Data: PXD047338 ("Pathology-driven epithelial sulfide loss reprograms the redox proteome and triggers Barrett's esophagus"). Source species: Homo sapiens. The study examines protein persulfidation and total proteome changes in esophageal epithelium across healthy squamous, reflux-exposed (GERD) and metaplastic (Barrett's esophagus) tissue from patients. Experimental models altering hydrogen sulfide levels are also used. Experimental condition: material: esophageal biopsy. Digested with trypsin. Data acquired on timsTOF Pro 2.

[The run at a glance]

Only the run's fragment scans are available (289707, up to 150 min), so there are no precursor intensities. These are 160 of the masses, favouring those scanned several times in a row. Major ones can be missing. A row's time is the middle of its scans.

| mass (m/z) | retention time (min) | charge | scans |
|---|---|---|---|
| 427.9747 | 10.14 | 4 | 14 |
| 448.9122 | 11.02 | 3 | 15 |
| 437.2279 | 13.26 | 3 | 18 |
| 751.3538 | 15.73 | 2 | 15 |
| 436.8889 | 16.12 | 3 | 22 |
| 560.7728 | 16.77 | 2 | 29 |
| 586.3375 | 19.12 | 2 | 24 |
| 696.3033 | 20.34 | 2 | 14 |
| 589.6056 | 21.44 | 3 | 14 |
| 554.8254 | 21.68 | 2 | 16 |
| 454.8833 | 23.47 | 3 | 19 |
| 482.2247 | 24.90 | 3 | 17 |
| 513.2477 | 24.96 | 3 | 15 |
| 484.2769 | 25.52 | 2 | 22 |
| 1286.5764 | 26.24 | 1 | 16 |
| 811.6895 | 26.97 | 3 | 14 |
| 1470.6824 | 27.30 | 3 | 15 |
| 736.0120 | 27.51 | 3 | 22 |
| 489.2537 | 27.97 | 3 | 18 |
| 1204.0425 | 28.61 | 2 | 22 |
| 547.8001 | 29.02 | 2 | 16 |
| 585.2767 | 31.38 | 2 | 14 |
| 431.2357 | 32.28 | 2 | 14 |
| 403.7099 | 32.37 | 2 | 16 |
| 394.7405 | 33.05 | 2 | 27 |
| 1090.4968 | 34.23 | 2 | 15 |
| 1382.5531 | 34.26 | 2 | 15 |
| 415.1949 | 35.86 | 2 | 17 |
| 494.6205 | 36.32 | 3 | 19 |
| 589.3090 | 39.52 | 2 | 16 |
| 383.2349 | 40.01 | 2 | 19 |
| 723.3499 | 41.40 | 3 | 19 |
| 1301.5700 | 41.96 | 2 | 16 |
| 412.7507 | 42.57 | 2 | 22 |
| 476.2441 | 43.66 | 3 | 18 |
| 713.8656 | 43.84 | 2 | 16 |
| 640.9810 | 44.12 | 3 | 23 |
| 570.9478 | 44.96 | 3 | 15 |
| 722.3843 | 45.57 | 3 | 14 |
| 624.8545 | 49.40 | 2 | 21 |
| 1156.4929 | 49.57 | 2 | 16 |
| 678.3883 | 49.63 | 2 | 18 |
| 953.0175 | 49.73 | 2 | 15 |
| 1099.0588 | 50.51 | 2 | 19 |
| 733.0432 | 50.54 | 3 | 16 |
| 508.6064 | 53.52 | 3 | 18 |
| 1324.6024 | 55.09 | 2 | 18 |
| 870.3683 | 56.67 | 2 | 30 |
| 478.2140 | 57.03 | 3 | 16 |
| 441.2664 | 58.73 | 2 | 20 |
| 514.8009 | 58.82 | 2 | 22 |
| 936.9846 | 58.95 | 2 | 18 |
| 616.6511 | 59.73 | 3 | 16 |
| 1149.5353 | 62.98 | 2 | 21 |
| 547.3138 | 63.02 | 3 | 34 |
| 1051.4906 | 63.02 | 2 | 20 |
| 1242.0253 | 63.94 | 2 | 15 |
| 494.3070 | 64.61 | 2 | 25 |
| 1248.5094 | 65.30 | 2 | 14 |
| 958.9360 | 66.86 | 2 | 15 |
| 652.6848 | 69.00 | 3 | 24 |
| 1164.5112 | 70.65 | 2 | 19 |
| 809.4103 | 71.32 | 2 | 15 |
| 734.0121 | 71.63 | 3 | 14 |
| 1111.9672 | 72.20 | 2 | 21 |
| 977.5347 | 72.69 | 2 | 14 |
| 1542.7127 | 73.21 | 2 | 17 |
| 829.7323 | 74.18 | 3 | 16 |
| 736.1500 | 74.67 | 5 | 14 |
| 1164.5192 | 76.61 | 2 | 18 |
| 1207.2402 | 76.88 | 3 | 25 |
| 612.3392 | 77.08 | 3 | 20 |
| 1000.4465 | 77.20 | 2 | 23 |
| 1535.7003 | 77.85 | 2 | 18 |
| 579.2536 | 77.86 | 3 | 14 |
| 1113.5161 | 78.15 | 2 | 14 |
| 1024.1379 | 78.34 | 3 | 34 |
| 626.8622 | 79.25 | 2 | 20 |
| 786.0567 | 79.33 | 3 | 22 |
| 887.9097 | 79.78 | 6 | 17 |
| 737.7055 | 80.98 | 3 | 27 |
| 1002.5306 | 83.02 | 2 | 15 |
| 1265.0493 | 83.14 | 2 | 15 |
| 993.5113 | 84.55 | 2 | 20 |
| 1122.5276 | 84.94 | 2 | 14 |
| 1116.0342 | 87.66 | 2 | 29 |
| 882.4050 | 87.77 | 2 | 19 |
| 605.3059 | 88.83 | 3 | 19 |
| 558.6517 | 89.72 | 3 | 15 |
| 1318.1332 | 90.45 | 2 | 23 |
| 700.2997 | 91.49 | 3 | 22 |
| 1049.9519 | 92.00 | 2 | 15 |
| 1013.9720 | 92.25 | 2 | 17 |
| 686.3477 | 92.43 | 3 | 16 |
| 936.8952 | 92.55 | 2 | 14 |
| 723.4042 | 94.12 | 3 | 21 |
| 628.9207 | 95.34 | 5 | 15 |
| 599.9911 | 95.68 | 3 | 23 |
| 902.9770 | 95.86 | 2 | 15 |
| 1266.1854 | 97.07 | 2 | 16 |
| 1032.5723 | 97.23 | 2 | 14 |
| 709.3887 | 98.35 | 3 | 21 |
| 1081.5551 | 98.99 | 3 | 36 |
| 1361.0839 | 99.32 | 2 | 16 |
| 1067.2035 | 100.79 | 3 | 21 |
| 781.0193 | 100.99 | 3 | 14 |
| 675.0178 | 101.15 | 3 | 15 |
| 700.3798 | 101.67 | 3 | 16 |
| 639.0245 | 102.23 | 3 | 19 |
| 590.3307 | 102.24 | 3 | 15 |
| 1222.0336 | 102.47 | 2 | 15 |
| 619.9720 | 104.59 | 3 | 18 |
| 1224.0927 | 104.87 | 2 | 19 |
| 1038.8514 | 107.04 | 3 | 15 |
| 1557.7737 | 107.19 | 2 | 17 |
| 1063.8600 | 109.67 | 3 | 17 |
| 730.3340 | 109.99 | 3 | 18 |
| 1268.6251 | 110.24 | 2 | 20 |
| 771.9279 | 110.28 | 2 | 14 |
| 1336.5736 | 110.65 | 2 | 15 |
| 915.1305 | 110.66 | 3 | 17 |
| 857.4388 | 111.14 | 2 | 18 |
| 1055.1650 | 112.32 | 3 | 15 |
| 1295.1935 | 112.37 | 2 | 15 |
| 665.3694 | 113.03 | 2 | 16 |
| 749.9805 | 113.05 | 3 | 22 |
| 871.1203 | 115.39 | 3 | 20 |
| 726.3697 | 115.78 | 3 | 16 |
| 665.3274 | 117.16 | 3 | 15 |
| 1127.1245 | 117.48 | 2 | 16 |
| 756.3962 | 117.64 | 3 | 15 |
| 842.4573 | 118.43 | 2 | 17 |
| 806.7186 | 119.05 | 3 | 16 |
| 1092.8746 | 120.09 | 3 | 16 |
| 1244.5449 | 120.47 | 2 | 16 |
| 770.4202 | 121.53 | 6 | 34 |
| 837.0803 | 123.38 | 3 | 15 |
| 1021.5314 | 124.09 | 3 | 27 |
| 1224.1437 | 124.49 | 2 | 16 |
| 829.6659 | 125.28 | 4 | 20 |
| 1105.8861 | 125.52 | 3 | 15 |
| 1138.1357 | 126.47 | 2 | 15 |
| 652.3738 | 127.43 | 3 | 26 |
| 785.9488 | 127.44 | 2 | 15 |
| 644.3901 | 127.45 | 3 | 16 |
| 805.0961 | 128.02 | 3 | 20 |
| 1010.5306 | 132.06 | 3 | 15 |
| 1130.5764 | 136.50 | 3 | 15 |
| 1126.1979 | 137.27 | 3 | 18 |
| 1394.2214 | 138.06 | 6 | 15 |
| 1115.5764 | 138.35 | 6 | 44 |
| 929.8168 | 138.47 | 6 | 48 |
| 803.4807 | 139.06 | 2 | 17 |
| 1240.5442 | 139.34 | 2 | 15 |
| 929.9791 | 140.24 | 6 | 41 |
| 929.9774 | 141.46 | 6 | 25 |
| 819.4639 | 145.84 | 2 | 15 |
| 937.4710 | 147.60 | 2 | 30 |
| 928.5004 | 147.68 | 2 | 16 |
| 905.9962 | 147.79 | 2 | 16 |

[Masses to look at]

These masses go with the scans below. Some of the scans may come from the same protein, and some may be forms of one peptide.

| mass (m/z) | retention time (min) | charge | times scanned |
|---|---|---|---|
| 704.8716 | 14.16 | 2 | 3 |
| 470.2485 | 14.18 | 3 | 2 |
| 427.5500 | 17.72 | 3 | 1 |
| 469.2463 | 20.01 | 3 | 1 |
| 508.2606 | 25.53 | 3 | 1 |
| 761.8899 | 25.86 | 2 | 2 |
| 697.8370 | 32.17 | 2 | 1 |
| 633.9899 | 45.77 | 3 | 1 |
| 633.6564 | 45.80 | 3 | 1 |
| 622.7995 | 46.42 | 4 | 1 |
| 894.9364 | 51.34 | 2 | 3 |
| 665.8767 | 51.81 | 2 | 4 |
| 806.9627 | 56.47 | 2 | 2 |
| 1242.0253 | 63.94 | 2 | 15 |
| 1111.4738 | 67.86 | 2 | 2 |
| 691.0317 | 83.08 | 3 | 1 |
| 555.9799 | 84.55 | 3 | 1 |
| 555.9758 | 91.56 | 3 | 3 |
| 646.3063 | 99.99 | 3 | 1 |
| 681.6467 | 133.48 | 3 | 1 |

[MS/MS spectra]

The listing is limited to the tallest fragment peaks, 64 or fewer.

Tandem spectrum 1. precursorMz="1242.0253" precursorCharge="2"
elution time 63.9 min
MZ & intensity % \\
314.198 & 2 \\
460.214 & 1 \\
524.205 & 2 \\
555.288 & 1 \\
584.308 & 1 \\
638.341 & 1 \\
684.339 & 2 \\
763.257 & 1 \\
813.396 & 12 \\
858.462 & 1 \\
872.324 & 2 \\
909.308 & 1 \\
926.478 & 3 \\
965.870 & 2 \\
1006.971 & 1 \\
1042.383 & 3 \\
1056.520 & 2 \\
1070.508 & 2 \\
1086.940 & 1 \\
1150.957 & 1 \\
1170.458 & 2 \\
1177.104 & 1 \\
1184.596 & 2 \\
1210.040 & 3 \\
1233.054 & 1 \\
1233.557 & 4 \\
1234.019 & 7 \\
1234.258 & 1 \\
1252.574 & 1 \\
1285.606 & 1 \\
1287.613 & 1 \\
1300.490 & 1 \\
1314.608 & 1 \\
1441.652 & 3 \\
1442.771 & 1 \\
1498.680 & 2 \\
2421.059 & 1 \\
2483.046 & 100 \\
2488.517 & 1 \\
Peak labels:
y4+: 524.205
y9+: 1042.383
y10+ +Q: 1170.458
b6+: 684.339
b7+ +E: 813.396
b8+ +L: 926.478
b12+: 1441.652
b13+ +G: 1498.680
y4-CH4SO+: 460.214
precursor+: 2483.046
Top hit: IAQLEEELEEEQGNM(+15.99)EAM(+15.99)SDR
Posterior probability: 90%
From: Myosin-11 (MYH11, P35749)

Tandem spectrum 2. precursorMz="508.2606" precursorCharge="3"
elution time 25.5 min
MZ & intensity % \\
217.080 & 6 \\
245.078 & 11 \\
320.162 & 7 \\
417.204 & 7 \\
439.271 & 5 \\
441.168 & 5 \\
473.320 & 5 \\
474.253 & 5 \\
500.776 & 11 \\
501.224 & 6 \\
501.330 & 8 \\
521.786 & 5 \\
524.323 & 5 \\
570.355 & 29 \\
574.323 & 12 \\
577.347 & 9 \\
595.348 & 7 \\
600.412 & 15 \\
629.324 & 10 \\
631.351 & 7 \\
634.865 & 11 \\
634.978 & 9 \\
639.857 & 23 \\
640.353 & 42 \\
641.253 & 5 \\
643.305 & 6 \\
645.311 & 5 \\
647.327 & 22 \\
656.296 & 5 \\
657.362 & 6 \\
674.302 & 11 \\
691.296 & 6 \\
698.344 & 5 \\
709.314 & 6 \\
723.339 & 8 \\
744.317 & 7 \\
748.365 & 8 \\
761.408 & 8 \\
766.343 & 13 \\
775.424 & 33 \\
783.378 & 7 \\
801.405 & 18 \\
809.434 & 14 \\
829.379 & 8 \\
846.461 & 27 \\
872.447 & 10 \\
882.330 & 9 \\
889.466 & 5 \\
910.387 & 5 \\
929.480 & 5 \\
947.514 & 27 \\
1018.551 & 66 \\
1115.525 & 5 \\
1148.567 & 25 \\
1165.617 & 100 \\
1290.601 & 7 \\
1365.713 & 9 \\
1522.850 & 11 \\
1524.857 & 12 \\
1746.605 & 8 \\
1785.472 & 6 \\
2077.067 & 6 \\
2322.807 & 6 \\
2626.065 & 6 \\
Peak labels:
y5+: 647.327
y6+ +K: 775.424
y7+ +A: 846.461
y8+ +T: 947.514
y8++: 474.253
y9+ +A: 1018.551
y10+ +F: 1165.617
y11++ +I: 639.857
b2+ +DE: 245.078
b7+: 748.365
y5-H2O+: 629.324
y9-H2O++: 500.776
y11-NH3++: 631.351
a2+: 217.080
int(FAT): 320.162
Top hit: DEIFATAKENEKK
Posterior probability: 99%
From: Myosin-11 (MYH11, P35749)

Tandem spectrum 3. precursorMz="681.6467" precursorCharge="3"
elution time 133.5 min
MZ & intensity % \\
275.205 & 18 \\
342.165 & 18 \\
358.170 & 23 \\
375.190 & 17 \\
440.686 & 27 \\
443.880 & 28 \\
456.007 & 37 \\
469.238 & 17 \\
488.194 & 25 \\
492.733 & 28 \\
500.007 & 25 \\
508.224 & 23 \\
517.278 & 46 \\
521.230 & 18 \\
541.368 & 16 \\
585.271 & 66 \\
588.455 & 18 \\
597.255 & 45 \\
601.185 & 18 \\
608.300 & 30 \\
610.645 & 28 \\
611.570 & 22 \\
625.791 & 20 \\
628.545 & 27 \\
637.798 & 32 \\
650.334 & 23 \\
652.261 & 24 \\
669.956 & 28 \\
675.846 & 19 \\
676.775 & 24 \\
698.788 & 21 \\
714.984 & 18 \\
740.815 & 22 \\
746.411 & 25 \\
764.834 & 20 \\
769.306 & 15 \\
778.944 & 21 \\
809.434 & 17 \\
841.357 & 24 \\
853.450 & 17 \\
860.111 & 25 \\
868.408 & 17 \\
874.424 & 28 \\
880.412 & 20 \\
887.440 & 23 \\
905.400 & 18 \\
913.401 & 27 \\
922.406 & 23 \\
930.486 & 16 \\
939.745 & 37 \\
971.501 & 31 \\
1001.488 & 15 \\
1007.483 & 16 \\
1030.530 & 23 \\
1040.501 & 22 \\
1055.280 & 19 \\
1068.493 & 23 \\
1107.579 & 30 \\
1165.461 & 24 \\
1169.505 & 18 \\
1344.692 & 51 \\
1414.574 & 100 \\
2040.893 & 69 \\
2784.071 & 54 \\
Peak labels: none
Top hit: unassigned

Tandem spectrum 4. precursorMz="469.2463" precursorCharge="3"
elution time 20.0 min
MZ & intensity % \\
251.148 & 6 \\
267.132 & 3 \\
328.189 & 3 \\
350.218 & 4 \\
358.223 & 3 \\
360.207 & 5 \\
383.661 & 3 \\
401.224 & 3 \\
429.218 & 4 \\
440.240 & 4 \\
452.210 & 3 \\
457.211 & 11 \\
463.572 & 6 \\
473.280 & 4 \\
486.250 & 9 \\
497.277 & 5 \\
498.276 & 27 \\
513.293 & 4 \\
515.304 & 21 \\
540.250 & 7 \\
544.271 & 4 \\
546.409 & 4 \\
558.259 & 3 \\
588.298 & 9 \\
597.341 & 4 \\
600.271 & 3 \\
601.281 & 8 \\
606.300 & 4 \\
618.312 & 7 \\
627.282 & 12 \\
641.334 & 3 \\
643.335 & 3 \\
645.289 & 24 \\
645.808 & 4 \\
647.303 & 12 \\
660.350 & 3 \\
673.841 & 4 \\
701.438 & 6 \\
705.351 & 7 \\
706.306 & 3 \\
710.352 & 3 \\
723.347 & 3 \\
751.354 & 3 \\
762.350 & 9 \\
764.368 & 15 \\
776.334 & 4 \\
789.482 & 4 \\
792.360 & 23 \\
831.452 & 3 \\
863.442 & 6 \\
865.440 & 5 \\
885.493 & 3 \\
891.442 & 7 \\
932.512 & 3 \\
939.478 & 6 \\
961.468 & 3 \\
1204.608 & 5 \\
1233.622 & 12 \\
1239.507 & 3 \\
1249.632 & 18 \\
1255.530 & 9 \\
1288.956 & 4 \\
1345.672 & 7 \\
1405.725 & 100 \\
Peak labels:
y4+: 515.304
y11+: 1249.632
b4+: 457.211
b5+ +T: 558.259
b6+ +S: 645.289
b7+ +F: 792.360
b8+ +V: 891.442
y3-NH3+: 401.224
y4-NH3+: 498.276
y5-NH3+: 597.341
y7-NH3+: 831.452
y8-NH3+: 932.512
y10-NH3++: 588.298
b5-H2O+: 540.250
b6-H2O+: 627.282
a4+: 429.218
a7+: 764.368
precursor-NH3+++: 463.572
precursor+: 1405.725
Top hit: RGNETSFVPSRR
Posterior probability: 99%
From: Myosin-11 (MYH11, P35749)

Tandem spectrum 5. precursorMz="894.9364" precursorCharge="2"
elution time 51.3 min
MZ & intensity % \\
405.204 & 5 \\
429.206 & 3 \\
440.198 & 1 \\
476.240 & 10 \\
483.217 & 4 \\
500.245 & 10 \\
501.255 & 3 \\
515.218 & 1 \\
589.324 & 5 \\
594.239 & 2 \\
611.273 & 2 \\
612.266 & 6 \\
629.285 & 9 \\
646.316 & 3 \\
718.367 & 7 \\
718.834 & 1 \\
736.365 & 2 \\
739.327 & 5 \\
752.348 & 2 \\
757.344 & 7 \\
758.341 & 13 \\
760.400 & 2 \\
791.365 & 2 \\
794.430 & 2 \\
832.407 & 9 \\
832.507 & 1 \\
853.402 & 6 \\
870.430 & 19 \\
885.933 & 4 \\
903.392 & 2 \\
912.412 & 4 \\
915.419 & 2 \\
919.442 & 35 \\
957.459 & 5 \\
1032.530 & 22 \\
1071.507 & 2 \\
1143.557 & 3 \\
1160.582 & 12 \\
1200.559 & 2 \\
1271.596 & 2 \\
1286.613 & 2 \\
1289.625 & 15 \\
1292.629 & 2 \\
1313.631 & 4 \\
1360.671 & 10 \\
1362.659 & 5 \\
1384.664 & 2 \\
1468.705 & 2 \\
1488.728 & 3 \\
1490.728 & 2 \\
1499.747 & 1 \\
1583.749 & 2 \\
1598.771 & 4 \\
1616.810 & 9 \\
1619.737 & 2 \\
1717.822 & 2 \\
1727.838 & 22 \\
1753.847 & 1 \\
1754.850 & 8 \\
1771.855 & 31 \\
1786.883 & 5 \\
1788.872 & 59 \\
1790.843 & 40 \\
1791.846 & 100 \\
Peak labels:
y3+ +TER: 405.204
y4+ +A: 476.240
y5+ +L: 589.324
y6+ +E: 718.367
y7+ +N: 832.407
y8+ +S: 919.442
y9+ +L: 1032.530
y10+ +Q: 1160.582
y11+ +E: 1289.625
y12+ +A: 1360.671
y13+ +Q: 1488.728
y14+ +Q: 1616.810
y15+ +T: 1717.822
b4+: 429.206
b5+ +A: 500.245
b6+ +E: 629.285
b7+ +Q: 757.344
b8+ +L: 870.430
b9+ +S: 957.459
b10+ +N: 1071.507
b11+ +E: 1200.559
b12+ +L: 1313.631
b13+ +A: 1384.664
y10-NH3+: 1143.557
y13-NH3++: 736.365
y14-H2O+: 1598.771
b5-NH3+: 483.217
b6-H2O+: 611.273
b6-NH3+: 612.266
b7-H2O+: 739.327
b8-NH3+: 853.402
b14-NH3+: 1468.705
precursor-H2O++: 885.933
precursor+: 1788.872
Top hit: ATQQAEQLSNELATER
Posterior probability: 99%
From: Myosin-11 (MYH11, P35749)

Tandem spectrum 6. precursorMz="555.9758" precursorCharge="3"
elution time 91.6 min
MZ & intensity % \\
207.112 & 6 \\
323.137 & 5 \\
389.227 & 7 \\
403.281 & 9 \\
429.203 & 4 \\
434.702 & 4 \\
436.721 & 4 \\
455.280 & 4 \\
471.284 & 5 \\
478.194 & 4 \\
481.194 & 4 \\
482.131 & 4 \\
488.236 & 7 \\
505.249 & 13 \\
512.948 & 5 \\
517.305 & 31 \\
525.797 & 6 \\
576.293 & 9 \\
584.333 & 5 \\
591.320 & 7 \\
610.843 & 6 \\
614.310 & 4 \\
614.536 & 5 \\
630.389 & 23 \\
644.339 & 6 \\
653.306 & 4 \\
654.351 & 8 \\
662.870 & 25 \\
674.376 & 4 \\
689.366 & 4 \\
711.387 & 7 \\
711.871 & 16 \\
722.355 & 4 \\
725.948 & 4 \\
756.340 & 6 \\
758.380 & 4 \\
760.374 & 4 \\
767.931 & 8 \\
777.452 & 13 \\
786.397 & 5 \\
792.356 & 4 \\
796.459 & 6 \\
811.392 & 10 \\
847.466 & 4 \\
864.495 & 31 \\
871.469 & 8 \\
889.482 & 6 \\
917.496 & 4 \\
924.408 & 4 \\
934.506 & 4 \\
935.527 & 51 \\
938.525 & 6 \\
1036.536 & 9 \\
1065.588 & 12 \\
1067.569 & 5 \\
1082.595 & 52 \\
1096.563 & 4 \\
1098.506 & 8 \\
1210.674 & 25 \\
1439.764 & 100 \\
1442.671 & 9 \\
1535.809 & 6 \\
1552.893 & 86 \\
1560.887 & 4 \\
Peak labels: none
Top hit: unidentified

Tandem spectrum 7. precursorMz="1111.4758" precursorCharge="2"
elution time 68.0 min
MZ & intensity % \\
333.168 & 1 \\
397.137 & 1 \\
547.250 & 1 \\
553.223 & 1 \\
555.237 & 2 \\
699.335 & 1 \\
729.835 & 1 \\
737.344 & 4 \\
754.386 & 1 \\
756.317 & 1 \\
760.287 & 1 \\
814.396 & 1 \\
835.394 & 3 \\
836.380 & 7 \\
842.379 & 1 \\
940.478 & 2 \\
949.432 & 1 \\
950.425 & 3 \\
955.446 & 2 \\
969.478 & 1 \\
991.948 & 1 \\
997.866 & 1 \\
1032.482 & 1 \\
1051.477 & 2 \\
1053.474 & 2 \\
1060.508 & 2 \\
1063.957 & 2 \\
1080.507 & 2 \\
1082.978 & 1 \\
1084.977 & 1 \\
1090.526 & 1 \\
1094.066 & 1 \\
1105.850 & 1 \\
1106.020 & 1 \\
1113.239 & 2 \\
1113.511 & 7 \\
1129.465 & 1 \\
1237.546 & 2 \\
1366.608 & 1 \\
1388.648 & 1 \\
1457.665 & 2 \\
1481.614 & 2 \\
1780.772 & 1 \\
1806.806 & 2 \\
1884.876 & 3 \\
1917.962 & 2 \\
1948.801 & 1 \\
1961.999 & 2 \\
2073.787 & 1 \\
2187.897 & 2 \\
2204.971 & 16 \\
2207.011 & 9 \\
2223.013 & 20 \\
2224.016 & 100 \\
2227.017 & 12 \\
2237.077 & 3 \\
Peak labels: none
Top hit: no peptide assigned

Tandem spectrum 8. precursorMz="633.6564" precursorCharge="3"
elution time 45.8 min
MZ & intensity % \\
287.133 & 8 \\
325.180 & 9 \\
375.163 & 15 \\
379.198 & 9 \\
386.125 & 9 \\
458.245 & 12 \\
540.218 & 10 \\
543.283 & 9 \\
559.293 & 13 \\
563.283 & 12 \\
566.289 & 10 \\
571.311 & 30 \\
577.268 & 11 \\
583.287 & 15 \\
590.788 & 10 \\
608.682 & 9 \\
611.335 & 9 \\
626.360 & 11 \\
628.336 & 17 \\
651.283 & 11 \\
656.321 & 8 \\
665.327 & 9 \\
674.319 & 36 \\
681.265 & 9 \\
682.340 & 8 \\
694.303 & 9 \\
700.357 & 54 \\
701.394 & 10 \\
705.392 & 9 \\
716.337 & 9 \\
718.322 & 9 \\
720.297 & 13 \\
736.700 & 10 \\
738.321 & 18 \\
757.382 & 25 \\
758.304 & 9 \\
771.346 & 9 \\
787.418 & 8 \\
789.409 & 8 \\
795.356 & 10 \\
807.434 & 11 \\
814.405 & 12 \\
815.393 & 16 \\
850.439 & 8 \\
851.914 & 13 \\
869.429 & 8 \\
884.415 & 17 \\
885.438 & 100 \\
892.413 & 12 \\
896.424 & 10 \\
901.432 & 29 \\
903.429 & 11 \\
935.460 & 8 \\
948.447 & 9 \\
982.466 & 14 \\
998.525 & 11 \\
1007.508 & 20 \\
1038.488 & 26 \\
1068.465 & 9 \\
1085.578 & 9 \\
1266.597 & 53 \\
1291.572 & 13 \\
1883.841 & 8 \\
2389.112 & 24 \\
Peak labels:
y5+: 571.311
y6+ +E: 700.357
y7+ +N: 814.405
y8+ +S: 901.432
b6+: 628.336
b7+ +E: 757.382
b7++: 379.198
b8+ +Q: 885.438
b9+ +L: 998.525
b10+ +S: 1085.578
b10++: 543.283
y2-NH3+: 287.133
y6-H2O+: 682.340
y8-NH3+: 884.415
y10-NH3++: 563.283
b12-NH3++: 656.321
b15-H2O++: 789.409
Top hit: KATQQAEQLSNELAT(-18.01)ER
Posterior probability: 30%
Next best: KATQQAEQLSNELATE(-18.01)R, probability 5%
The doubt is over which residue is modified.
From: Myosin-11 (MYH11, P35749), if the peptide is right

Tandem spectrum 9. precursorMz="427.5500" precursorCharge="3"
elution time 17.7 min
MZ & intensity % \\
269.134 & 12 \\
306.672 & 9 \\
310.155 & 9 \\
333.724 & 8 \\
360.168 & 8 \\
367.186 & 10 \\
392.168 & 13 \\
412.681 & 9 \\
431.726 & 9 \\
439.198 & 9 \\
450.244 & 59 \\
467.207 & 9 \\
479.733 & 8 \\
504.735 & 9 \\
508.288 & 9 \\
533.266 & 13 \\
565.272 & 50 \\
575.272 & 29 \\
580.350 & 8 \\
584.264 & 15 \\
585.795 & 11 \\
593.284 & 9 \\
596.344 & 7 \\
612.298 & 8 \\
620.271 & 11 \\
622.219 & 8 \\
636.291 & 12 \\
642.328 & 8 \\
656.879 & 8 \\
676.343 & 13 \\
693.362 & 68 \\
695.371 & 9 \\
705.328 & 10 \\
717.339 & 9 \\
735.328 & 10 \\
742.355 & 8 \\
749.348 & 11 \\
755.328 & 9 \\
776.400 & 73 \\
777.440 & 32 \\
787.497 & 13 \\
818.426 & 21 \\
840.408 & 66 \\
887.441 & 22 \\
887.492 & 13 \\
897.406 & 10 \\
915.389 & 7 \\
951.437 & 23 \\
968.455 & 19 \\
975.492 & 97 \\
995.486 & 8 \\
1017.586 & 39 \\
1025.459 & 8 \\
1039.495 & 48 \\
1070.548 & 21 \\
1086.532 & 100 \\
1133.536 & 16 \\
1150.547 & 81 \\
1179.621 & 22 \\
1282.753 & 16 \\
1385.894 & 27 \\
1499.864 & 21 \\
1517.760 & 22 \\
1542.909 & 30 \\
Peak labels:
y3+ +FQR: 450.244
y4+ +D: 565.272
y5+ +K: 693.362
y6+ +M(+15.99): 840.408
y7+ +Q: 968.455
y8+ +A: 1039.495
y5-NH3+: 676.343
y6-CH4SO+: 776.400
y7-NH3+: 951.437
y8-CH4SO+: 975.492
y9-H2O++: 575.272
Top hit: LQAQM(+15.99)KDFQR
Posterior probability: 99%
From: Myosin-11 (MYH11, P35749)

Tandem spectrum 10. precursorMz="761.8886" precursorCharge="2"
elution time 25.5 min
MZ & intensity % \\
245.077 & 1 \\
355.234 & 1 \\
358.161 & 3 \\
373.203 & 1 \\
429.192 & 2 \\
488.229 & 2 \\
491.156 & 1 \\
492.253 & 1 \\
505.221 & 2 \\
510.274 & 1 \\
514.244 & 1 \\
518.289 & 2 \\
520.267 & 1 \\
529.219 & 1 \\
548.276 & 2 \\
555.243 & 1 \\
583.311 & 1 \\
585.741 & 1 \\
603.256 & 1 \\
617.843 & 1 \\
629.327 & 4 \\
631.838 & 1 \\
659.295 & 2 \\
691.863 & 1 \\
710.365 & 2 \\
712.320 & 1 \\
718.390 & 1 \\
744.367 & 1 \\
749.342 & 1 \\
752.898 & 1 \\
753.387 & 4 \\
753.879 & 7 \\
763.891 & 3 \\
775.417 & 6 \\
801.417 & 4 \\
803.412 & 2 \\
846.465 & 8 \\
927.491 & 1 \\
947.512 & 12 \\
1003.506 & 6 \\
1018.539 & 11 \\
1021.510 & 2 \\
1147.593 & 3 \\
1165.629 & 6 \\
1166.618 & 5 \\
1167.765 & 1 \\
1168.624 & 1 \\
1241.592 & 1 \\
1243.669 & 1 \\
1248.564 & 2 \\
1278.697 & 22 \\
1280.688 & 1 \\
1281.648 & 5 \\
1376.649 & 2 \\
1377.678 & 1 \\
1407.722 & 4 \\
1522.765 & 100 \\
The same neutral mass as scan 2, in a different charge state and at about the same time. Shared peaks include that scan's b2+, y6+, y7+, y8+, y9+ and y10+.
Peak labels:
y4+: 518.289
y6+ +KE: 775.417
y7+ +A: 846.465
y8+ +T: 947.512
y9+ +A: 1018.539
y10+ +F: 1165.629
y10++: 583.311
y11+ +I: 1278.697
y12+ +E: 1407.722
b2+ +DE: 245.077
b3+ +I: 358.161
b4+ +F: 505.221
b11+: 1248.564
b12+ +K: 1376.649
y5-H2O+: 629.327
y10-H2O+: 1147.593
b6-H2O+: 659.295
precursor-H2O++: 752.898
precursor-NH3++: 753.387
precursor+: 1522.765
Top hit: DEIFATAKENEKK
Posterior probability: 99%
From: Myosin-11 (MYH11, P35749)

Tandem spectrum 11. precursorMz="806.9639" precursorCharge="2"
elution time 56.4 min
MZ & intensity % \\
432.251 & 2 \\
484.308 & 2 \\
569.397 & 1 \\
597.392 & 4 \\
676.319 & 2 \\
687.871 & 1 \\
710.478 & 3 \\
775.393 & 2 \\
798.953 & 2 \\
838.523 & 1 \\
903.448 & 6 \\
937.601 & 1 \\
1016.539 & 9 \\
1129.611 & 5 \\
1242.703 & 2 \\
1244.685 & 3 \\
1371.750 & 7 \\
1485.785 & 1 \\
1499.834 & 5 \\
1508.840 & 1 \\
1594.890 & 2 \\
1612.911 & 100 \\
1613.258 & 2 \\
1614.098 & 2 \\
Peak labels:
y3+ +ERK: 432.251
y5+ +ED: 676.319
y6+ +V: 775.393
y7+ +Q: 903.448
y8+ +L: 1016.539
y9+ +L: 1129.611
y10+ +I: 1242.703
y11+ +E: 1371.750
y12+ +K: 1499.834
b4+: 484.308
b5+ +L: 597.392
b6+ +L: 710.478
b7+ +Q: 838.523
b8+ +V: 937.601
a5+: 569.397
precursor+: 1612.911
Top hit: LKEILLQVEDERK
Posterior probability: 99%
From: Myosin-11 (MYH11, P35749)

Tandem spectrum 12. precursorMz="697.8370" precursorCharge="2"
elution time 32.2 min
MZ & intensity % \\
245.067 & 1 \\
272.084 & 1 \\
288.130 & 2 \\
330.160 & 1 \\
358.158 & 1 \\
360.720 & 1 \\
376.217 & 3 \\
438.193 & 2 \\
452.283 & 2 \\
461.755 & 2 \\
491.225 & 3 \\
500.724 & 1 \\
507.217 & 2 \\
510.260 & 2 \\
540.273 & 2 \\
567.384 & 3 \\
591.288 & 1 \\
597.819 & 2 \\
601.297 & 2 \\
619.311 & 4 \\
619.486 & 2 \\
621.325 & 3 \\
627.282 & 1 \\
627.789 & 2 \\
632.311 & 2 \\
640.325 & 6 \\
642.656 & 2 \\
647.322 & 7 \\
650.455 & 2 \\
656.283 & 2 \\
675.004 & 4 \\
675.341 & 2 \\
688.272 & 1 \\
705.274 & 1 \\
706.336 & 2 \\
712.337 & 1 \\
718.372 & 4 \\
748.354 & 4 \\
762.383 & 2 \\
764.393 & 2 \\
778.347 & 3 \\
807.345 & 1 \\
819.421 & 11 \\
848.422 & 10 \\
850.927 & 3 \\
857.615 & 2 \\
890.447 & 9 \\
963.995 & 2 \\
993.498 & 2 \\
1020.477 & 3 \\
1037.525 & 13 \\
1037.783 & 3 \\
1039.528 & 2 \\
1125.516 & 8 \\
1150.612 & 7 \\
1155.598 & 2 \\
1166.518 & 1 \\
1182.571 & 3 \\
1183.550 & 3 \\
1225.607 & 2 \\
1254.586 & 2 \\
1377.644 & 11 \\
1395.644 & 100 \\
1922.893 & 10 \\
Compared with scan 2, the neutral mass is about 128.10 Da lighter. Recurring here: that scan's b7+. Moved by the same mass: scan 2's y7+ to 718.372 (y6+ here), y8+ to 819.421 (y7+ here), y9+ to 890.447 (y8+ here), y10+ to 1037.525 (y9+ here).
Peak labels:
y6+: 718.372
y7+ +T: 819.421
y8+ +A: 890.447
y9+ +F: 1037.525
y10+ +I: 1150.612
y11++ +E: 640.325
b3+ +DEI: 358.158
b7+: 748.354
y9-H2O++: 510.260
a3+: 330.160
Top hit: DEIFATAKENEK
Posterior probability: 99%
From: Myosin-11 (MYH11, P35749)

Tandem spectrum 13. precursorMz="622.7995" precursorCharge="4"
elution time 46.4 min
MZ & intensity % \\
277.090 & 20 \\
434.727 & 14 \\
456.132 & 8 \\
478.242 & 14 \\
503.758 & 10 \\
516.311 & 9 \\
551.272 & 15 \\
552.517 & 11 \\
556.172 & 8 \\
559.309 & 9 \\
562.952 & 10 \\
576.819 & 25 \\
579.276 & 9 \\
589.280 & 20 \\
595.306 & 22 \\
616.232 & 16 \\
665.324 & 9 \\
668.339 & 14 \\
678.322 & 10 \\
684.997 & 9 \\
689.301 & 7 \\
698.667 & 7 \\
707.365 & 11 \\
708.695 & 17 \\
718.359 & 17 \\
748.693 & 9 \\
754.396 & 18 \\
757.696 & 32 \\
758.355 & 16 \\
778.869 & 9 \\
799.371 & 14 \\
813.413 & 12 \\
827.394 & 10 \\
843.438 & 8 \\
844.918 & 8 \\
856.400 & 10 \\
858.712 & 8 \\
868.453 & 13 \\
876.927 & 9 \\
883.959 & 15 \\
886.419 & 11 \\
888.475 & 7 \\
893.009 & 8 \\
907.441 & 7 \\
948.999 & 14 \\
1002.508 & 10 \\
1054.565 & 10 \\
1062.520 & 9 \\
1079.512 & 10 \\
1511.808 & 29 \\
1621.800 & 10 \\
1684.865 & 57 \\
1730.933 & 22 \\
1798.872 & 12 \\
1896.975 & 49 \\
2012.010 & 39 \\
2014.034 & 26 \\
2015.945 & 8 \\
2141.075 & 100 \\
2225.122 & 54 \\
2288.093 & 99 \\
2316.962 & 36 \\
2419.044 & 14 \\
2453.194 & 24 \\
Peak labels:
y6+: 754.396
y7+ +N: 868.453
y7++: 434.727
y10++ +VGK: 576.819
y15+: 1684.865
y16+++ +V: 595.306
y17+ +L: 1896.975
y17++: 948.999
y18+ +D: 2012.010
y19+ +E: 2141.075
y20+ +M(+15.99): 2288.093
y16-NH3++: 883.959
y19-NH3++: 1062.520
Top hit: AEM(+15.99)EDLVSSKDDVGKNVHELEK
Posterior probability: 90%
From: Myosin-11 (MYH11, P35749)

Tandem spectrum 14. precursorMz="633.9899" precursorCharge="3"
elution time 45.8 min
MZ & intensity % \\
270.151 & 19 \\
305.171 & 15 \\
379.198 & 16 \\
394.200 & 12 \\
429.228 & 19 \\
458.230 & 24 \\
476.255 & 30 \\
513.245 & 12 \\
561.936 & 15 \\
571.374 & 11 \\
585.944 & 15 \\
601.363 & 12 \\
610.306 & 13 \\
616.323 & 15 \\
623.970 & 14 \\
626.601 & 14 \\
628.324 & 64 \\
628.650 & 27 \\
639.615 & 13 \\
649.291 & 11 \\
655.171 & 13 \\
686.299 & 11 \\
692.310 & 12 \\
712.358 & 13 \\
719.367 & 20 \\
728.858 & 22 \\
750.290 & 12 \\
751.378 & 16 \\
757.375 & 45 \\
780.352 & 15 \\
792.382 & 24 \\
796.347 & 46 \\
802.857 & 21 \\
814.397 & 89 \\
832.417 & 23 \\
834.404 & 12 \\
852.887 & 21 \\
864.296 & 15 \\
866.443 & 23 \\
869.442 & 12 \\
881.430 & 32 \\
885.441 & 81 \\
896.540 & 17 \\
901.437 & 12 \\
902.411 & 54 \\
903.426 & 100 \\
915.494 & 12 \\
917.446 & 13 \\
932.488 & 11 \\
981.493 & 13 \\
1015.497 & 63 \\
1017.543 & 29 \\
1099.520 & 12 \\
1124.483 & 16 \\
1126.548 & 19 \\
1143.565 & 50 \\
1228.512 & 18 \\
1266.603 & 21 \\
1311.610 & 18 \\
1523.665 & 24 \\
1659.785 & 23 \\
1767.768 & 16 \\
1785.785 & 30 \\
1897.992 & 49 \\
Peak labels: none
Top hit: no reliable match

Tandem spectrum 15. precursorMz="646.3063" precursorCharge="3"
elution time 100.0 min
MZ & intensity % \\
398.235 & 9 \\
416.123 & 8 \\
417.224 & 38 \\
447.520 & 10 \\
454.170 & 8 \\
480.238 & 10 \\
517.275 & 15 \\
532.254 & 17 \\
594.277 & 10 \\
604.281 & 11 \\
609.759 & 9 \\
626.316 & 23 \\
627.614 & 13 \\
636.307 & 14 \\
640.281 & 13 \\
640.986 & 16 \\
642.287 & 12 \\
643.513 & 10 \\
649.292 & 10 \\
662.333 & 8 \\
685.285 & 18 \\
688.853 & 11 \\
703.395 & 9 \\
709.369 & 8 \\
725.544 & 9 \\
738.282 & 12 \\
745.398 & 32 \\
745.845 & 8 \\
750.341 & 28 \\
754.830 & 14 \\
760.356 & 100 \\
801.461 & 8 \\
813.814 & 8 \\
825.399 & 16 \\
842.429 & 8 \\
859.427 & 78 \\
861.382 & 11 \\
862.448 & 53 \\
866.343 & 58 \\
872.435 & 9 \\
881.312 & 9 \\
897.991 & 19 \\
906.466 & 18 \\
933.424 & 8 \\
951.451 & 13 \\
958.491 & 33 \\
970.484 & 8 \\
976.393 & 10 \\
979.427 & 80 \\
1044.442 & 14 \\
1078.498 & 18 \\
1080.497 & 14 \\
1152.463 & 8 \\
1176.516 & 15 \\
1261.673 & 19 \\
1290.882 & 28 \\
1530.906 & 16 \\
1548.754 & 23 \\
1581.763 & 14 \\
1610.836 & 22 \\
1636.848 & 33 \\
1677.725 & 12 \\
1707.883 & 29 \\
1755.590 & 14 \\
Peak labels:
y3+ +NQR: 417.224
y4+ +D: 532.254
y6+ +DL: 760.356
y7+ +V: 859.427
y8+ +V: 958.491
b7+: 866.343
b8+ +L: 979.427
b9+ +V: 1078.498
Top hit: LQQELDDLVVDLDNQR and an aluminium ion in place of three protons (+23.958 Da), position not fixed by the fragments
Posterior probability: 40%
From: Myosin-11 (MYH11, P35749), if the peptide is right

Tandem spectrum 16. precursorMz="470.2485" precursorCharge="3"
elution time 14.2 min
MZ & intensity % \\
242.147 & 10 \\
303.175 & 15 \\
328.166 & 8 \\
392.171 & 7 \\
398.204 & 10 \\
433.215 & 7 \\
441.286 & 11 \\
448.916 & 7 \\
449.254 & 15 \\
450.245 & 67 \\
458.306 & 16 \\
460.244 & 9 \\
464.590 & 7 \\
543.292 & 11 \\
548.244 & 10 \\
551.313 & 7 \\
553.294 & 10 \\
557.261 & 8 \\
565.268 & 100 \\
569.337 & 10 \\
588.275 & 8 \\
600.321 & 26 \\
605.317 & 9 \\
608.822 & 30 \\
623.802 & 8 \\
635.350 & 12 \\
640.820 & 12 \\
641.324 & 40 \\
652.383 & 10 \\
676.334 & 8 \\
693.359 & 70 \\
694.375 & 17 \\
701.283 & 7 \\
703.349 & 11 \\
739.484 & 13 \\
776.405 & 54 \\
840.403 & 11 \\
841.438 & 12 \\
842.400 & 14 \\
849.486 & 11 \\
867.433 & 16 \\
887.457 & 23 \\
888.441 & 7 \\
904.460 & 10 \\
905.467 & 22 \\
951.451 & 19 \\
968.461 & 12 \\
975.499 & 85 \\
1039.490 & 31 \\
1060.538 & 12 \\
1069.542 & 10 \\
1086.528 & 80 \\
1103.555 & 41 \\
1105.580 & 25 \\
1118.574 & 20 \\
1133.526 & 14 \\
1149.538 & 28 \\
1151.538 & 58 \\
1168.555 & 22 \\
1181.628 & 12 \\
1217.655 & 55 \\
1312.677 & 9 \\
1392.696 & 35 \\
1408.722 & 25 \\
Against scan 9, the neutral mass is about 128.10 Da heavier. Recurring here: scan 9's y3+, y4+, y5+, y6+, y7+ and y8+.
Peak labels:
y2+ +QR: 303.175
y3+ +F: 450.245
y4+ +D: 565.268
y5+ +K: 693.359
y6+ +M(+15.99): 840.403
y7+ +Q: 968.461
y8+ +A: 1039.490
y10++ +LQ: 640.820
b4+: 441.286
b5+ +Q: 569.337
y3-NH3+: 433.215
y4-NH3+: 548.244
y5-NH3+: 676.334
y6-CH4SO+: 776.405
y7-CH4SO+: 904.460
y8-CH4SO+: 975.499
y9-CH4SO+: 1103.555
y9-H2O+: 1149.538
y10-CH4SO++: 608.822
precursor-CH4SO+++: 448.916
precursor+: 1408.722
Top hit: KLQAQM(+15.99)KDFQR
Posterior probability: 99%
From: Myosin-11 (MYH11, P35749)

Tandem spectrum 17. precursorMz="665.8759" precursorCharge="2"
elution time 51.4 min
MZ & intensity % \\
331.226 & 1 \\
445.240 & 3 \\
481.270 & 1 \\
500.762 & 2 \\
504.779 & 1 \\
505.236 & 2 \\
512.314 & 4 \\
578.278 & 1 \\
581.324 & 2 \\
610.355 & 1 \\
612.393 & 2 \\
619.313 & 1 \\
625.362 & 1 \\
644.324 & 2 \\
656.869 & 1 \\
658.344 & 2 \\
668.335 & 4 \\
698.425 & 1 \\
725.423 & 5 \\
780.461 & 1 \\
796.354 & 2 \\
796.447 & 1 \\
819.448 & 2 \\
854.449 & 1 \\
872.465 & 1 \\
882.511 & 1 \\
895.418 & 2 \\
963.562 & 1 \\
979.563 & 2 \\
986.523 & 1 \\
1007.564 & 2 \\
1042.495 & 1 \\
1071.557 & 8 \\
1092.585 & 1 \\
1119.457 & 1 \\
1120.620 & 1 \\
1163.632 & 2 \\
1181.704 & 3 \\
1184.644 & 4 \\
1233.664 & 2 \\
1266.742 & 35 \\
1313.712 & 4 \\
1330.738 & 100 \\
Peak labels:
y7+: 819.448
b4+: 512.314
b6+ +VN: 725.423
b7+ +M(+15.99): 872.465
b8++ +Q: 500.762
b9+ +A: 1071.557
b10+ +L: 1184.644
b7-H2O+: 854.449
b9-CH4SO+: 1007.564
precursor-H2O++: 656.869
precursor+: 1330.738
Top hit: LRLEVNM(+15.99)QALK
Posterior probability: 90%
From: Myosin-11 (MYH11, P35749)

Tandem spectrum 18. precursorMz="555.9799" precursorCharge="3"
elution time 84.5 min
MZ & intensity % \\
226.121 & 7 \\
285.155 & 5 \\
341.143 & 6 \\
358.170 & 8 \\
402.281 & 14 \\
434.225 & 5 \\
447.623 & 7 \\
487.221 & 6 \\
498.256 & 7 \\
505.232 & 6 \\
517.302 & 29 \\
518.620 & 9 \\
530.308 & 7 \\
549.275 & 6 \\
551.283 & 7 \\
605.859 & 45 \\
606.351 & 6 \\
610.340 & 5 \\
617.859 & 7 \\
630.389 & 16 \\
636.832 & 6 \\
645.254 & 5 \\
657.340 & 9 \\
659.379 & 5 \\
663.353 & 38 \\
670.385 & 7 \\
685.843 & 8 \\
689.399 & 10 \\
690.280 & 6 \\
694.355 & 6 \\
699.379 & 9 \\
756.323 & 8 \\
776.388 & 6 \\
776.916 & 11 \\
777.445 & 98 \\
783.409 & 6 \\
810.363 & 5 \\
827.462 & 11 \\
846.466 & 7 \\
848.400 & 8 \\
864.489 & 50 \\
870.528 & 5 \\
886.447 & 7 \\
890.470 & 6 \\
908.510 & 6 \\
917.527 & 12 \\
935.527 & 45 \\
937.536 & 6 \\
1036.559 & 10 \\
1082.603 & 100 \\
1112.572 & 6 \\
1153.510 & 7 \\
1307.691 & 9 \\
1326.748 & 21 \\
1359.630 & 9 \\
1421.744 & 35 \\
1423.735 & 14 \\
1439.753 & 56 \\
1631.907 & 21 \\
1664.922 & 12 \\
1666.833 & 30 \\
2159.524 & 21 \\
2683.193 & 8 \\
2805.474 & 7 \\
Peak labels: none
Top hit: not identified

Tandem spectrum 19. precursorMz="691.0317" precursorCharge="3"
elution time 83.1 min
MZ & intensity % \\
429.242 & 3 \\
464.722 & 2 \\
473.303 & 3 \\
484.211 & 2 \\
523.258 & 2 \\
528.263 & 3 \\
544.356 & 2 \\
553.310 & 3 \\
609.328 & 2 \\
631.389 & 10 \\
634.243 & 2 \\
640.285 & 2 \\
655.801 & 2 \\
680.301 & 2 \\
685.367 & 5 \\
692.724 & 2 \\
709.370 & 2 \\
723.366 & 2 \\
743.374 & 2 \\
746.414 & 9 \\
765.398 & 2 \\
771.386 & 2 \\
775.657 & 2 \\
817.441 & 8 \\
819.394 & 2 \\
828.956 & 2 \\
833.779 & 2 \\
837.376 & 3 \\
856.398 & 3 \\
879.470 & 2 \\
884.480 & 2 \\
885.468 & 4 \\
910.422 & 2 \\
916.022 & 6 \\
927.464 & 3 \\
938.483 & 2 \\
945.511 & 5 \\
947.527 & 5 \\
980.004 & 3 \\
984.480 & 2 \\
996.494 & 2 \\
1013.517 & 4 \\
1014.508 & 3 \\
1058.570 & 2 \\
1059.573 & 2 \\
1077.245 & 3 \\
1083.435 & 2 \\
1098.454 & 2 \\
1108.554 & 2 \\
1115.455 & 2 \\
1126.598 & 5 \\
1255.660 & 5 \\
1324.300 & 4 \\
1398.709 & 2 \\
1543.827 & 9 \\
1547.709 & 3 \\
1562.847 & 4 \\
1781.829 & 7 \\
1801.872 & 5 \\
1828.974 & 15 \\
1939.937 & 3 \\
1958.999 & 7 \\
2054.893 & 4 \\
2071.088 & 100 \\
Peak labels:
y5+: 544.356
y6+ +S: 631.389
y7+ +D: 746.414
y8+ +A: 817.441
y9+ +Q: 945.511
y14+: 1543.827
y15++ +L: 828.956
y17+ +GD: 1828.974
b5+: 528.263
b7+ +KD: 771.386
b8+ +L: 884.480
b9+ +E: 1013.517
b10+ +L: 1126.598
y13-NH3+: 1398.709
b9-NH3+: 996.494
precursor-NH3+++: 685.367
precursor+: 2071.088
Top hit: LEGDLKDLELQADSAIKGR
Posterior probability: 99%
From: Myosin-11 (MYH11, P35749)

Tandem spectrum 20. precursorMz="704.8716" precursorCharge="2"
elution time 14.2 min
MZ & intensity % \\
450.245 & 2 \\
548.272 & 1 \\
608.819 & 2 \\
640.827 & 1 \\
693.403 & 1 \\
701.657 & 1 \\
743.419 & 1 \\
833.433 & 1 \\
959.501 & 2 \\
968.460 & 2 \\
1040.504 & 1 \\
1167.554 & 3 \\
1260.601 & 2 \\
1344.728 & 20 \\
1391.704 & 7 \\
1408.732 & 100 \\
The same neutral mass as scan 16, at another charge and at about the same time. The peaks in common include that scan's y3+, y7+ and y10++.
Peak labels:
y3+ +FQR: 450.245
y7+: 968.460
y9+ +QA: 1167.554
y10++ +L: 640.827
b8+: 959.501
precursor+: 1408.732
Top hit: KLQAQM(+15.99)KDFQR
Posterior probability: 90%
From: Myosin-11 (MYH11, P35749)

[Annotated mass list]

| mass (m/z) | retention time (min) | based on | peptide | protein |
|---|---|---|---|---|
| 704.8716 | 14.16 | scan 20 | KLQAQM(+15.99)KDFQR | MYH11 |
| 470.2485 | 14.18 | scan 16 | KLQAQM(+15.99)KDFQR | MYH11 |
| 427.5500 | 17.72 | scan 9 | LQAQM(+15.99)KDFQR | MYH11 |
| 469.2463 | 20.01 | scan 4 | RGNETSFVPSRR | MYH11 |
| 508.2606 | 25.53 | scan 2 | DEIFATAKENEKK | MYH11 |
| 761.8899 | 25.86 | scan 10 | DEIFATAKENEKK | MYH11 |
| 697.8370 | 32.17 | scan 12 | DEIFATAKENEK | MYH11 |
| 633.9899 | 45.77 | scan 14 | unknown | - |
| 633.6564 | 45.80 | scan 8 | KATQQAEQLSNELAT(-18.01)ER (only a guess) | MYH11, if the peptide is right |
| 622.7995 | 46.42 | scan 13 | AEM(+15.99)EDLVSSKDDVGKNVHELEK | MYH11 |
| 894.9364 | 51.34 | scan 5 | ATQQAEQLSNELATER | MYH11 |
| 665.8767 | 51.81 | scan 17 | LRLEVNM(+15.99)QALK | MYH11 |
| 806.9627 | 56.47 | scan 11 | LKEILLQVEDERK | MYH11 |
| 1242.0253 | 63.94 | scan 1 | IAQLEEELEEEQGNM(+15.99)EAM(+15.99)SDR | MYH11 |
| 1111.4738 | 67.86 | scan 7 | unknown | - |
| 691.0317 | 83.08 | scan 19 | LEGDLKDLELQADSAIKGR | MYH11 |
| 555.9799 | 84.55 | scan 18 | unknown | - |
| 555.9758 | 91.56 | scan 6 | unknown | - |
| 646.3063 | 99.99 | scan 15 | LQQELDDLVVDLDNQR and an aluminium ion in place of three protons (+23.958 Da), position not fixed by the fragments (only a guess) | MYH11, if the peptide is right |
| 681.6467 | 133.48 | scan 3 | unknown | - |

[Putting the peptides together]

- Scans 1, 2, 4, 5, 9, 10, 11, 12, 13, 16, 17, 19 and 20: 11 peptides of Myosin-11 (MYH11, P35749). These scans cover residues 1511-1532, 1563-1573, 1622-1640, 1649-1659, 1669-1681, 1738-1758, 1762-1777, 1851-1863 and 1930-1941 of its 1972 residues. Scans 8 and 15 may belong here too.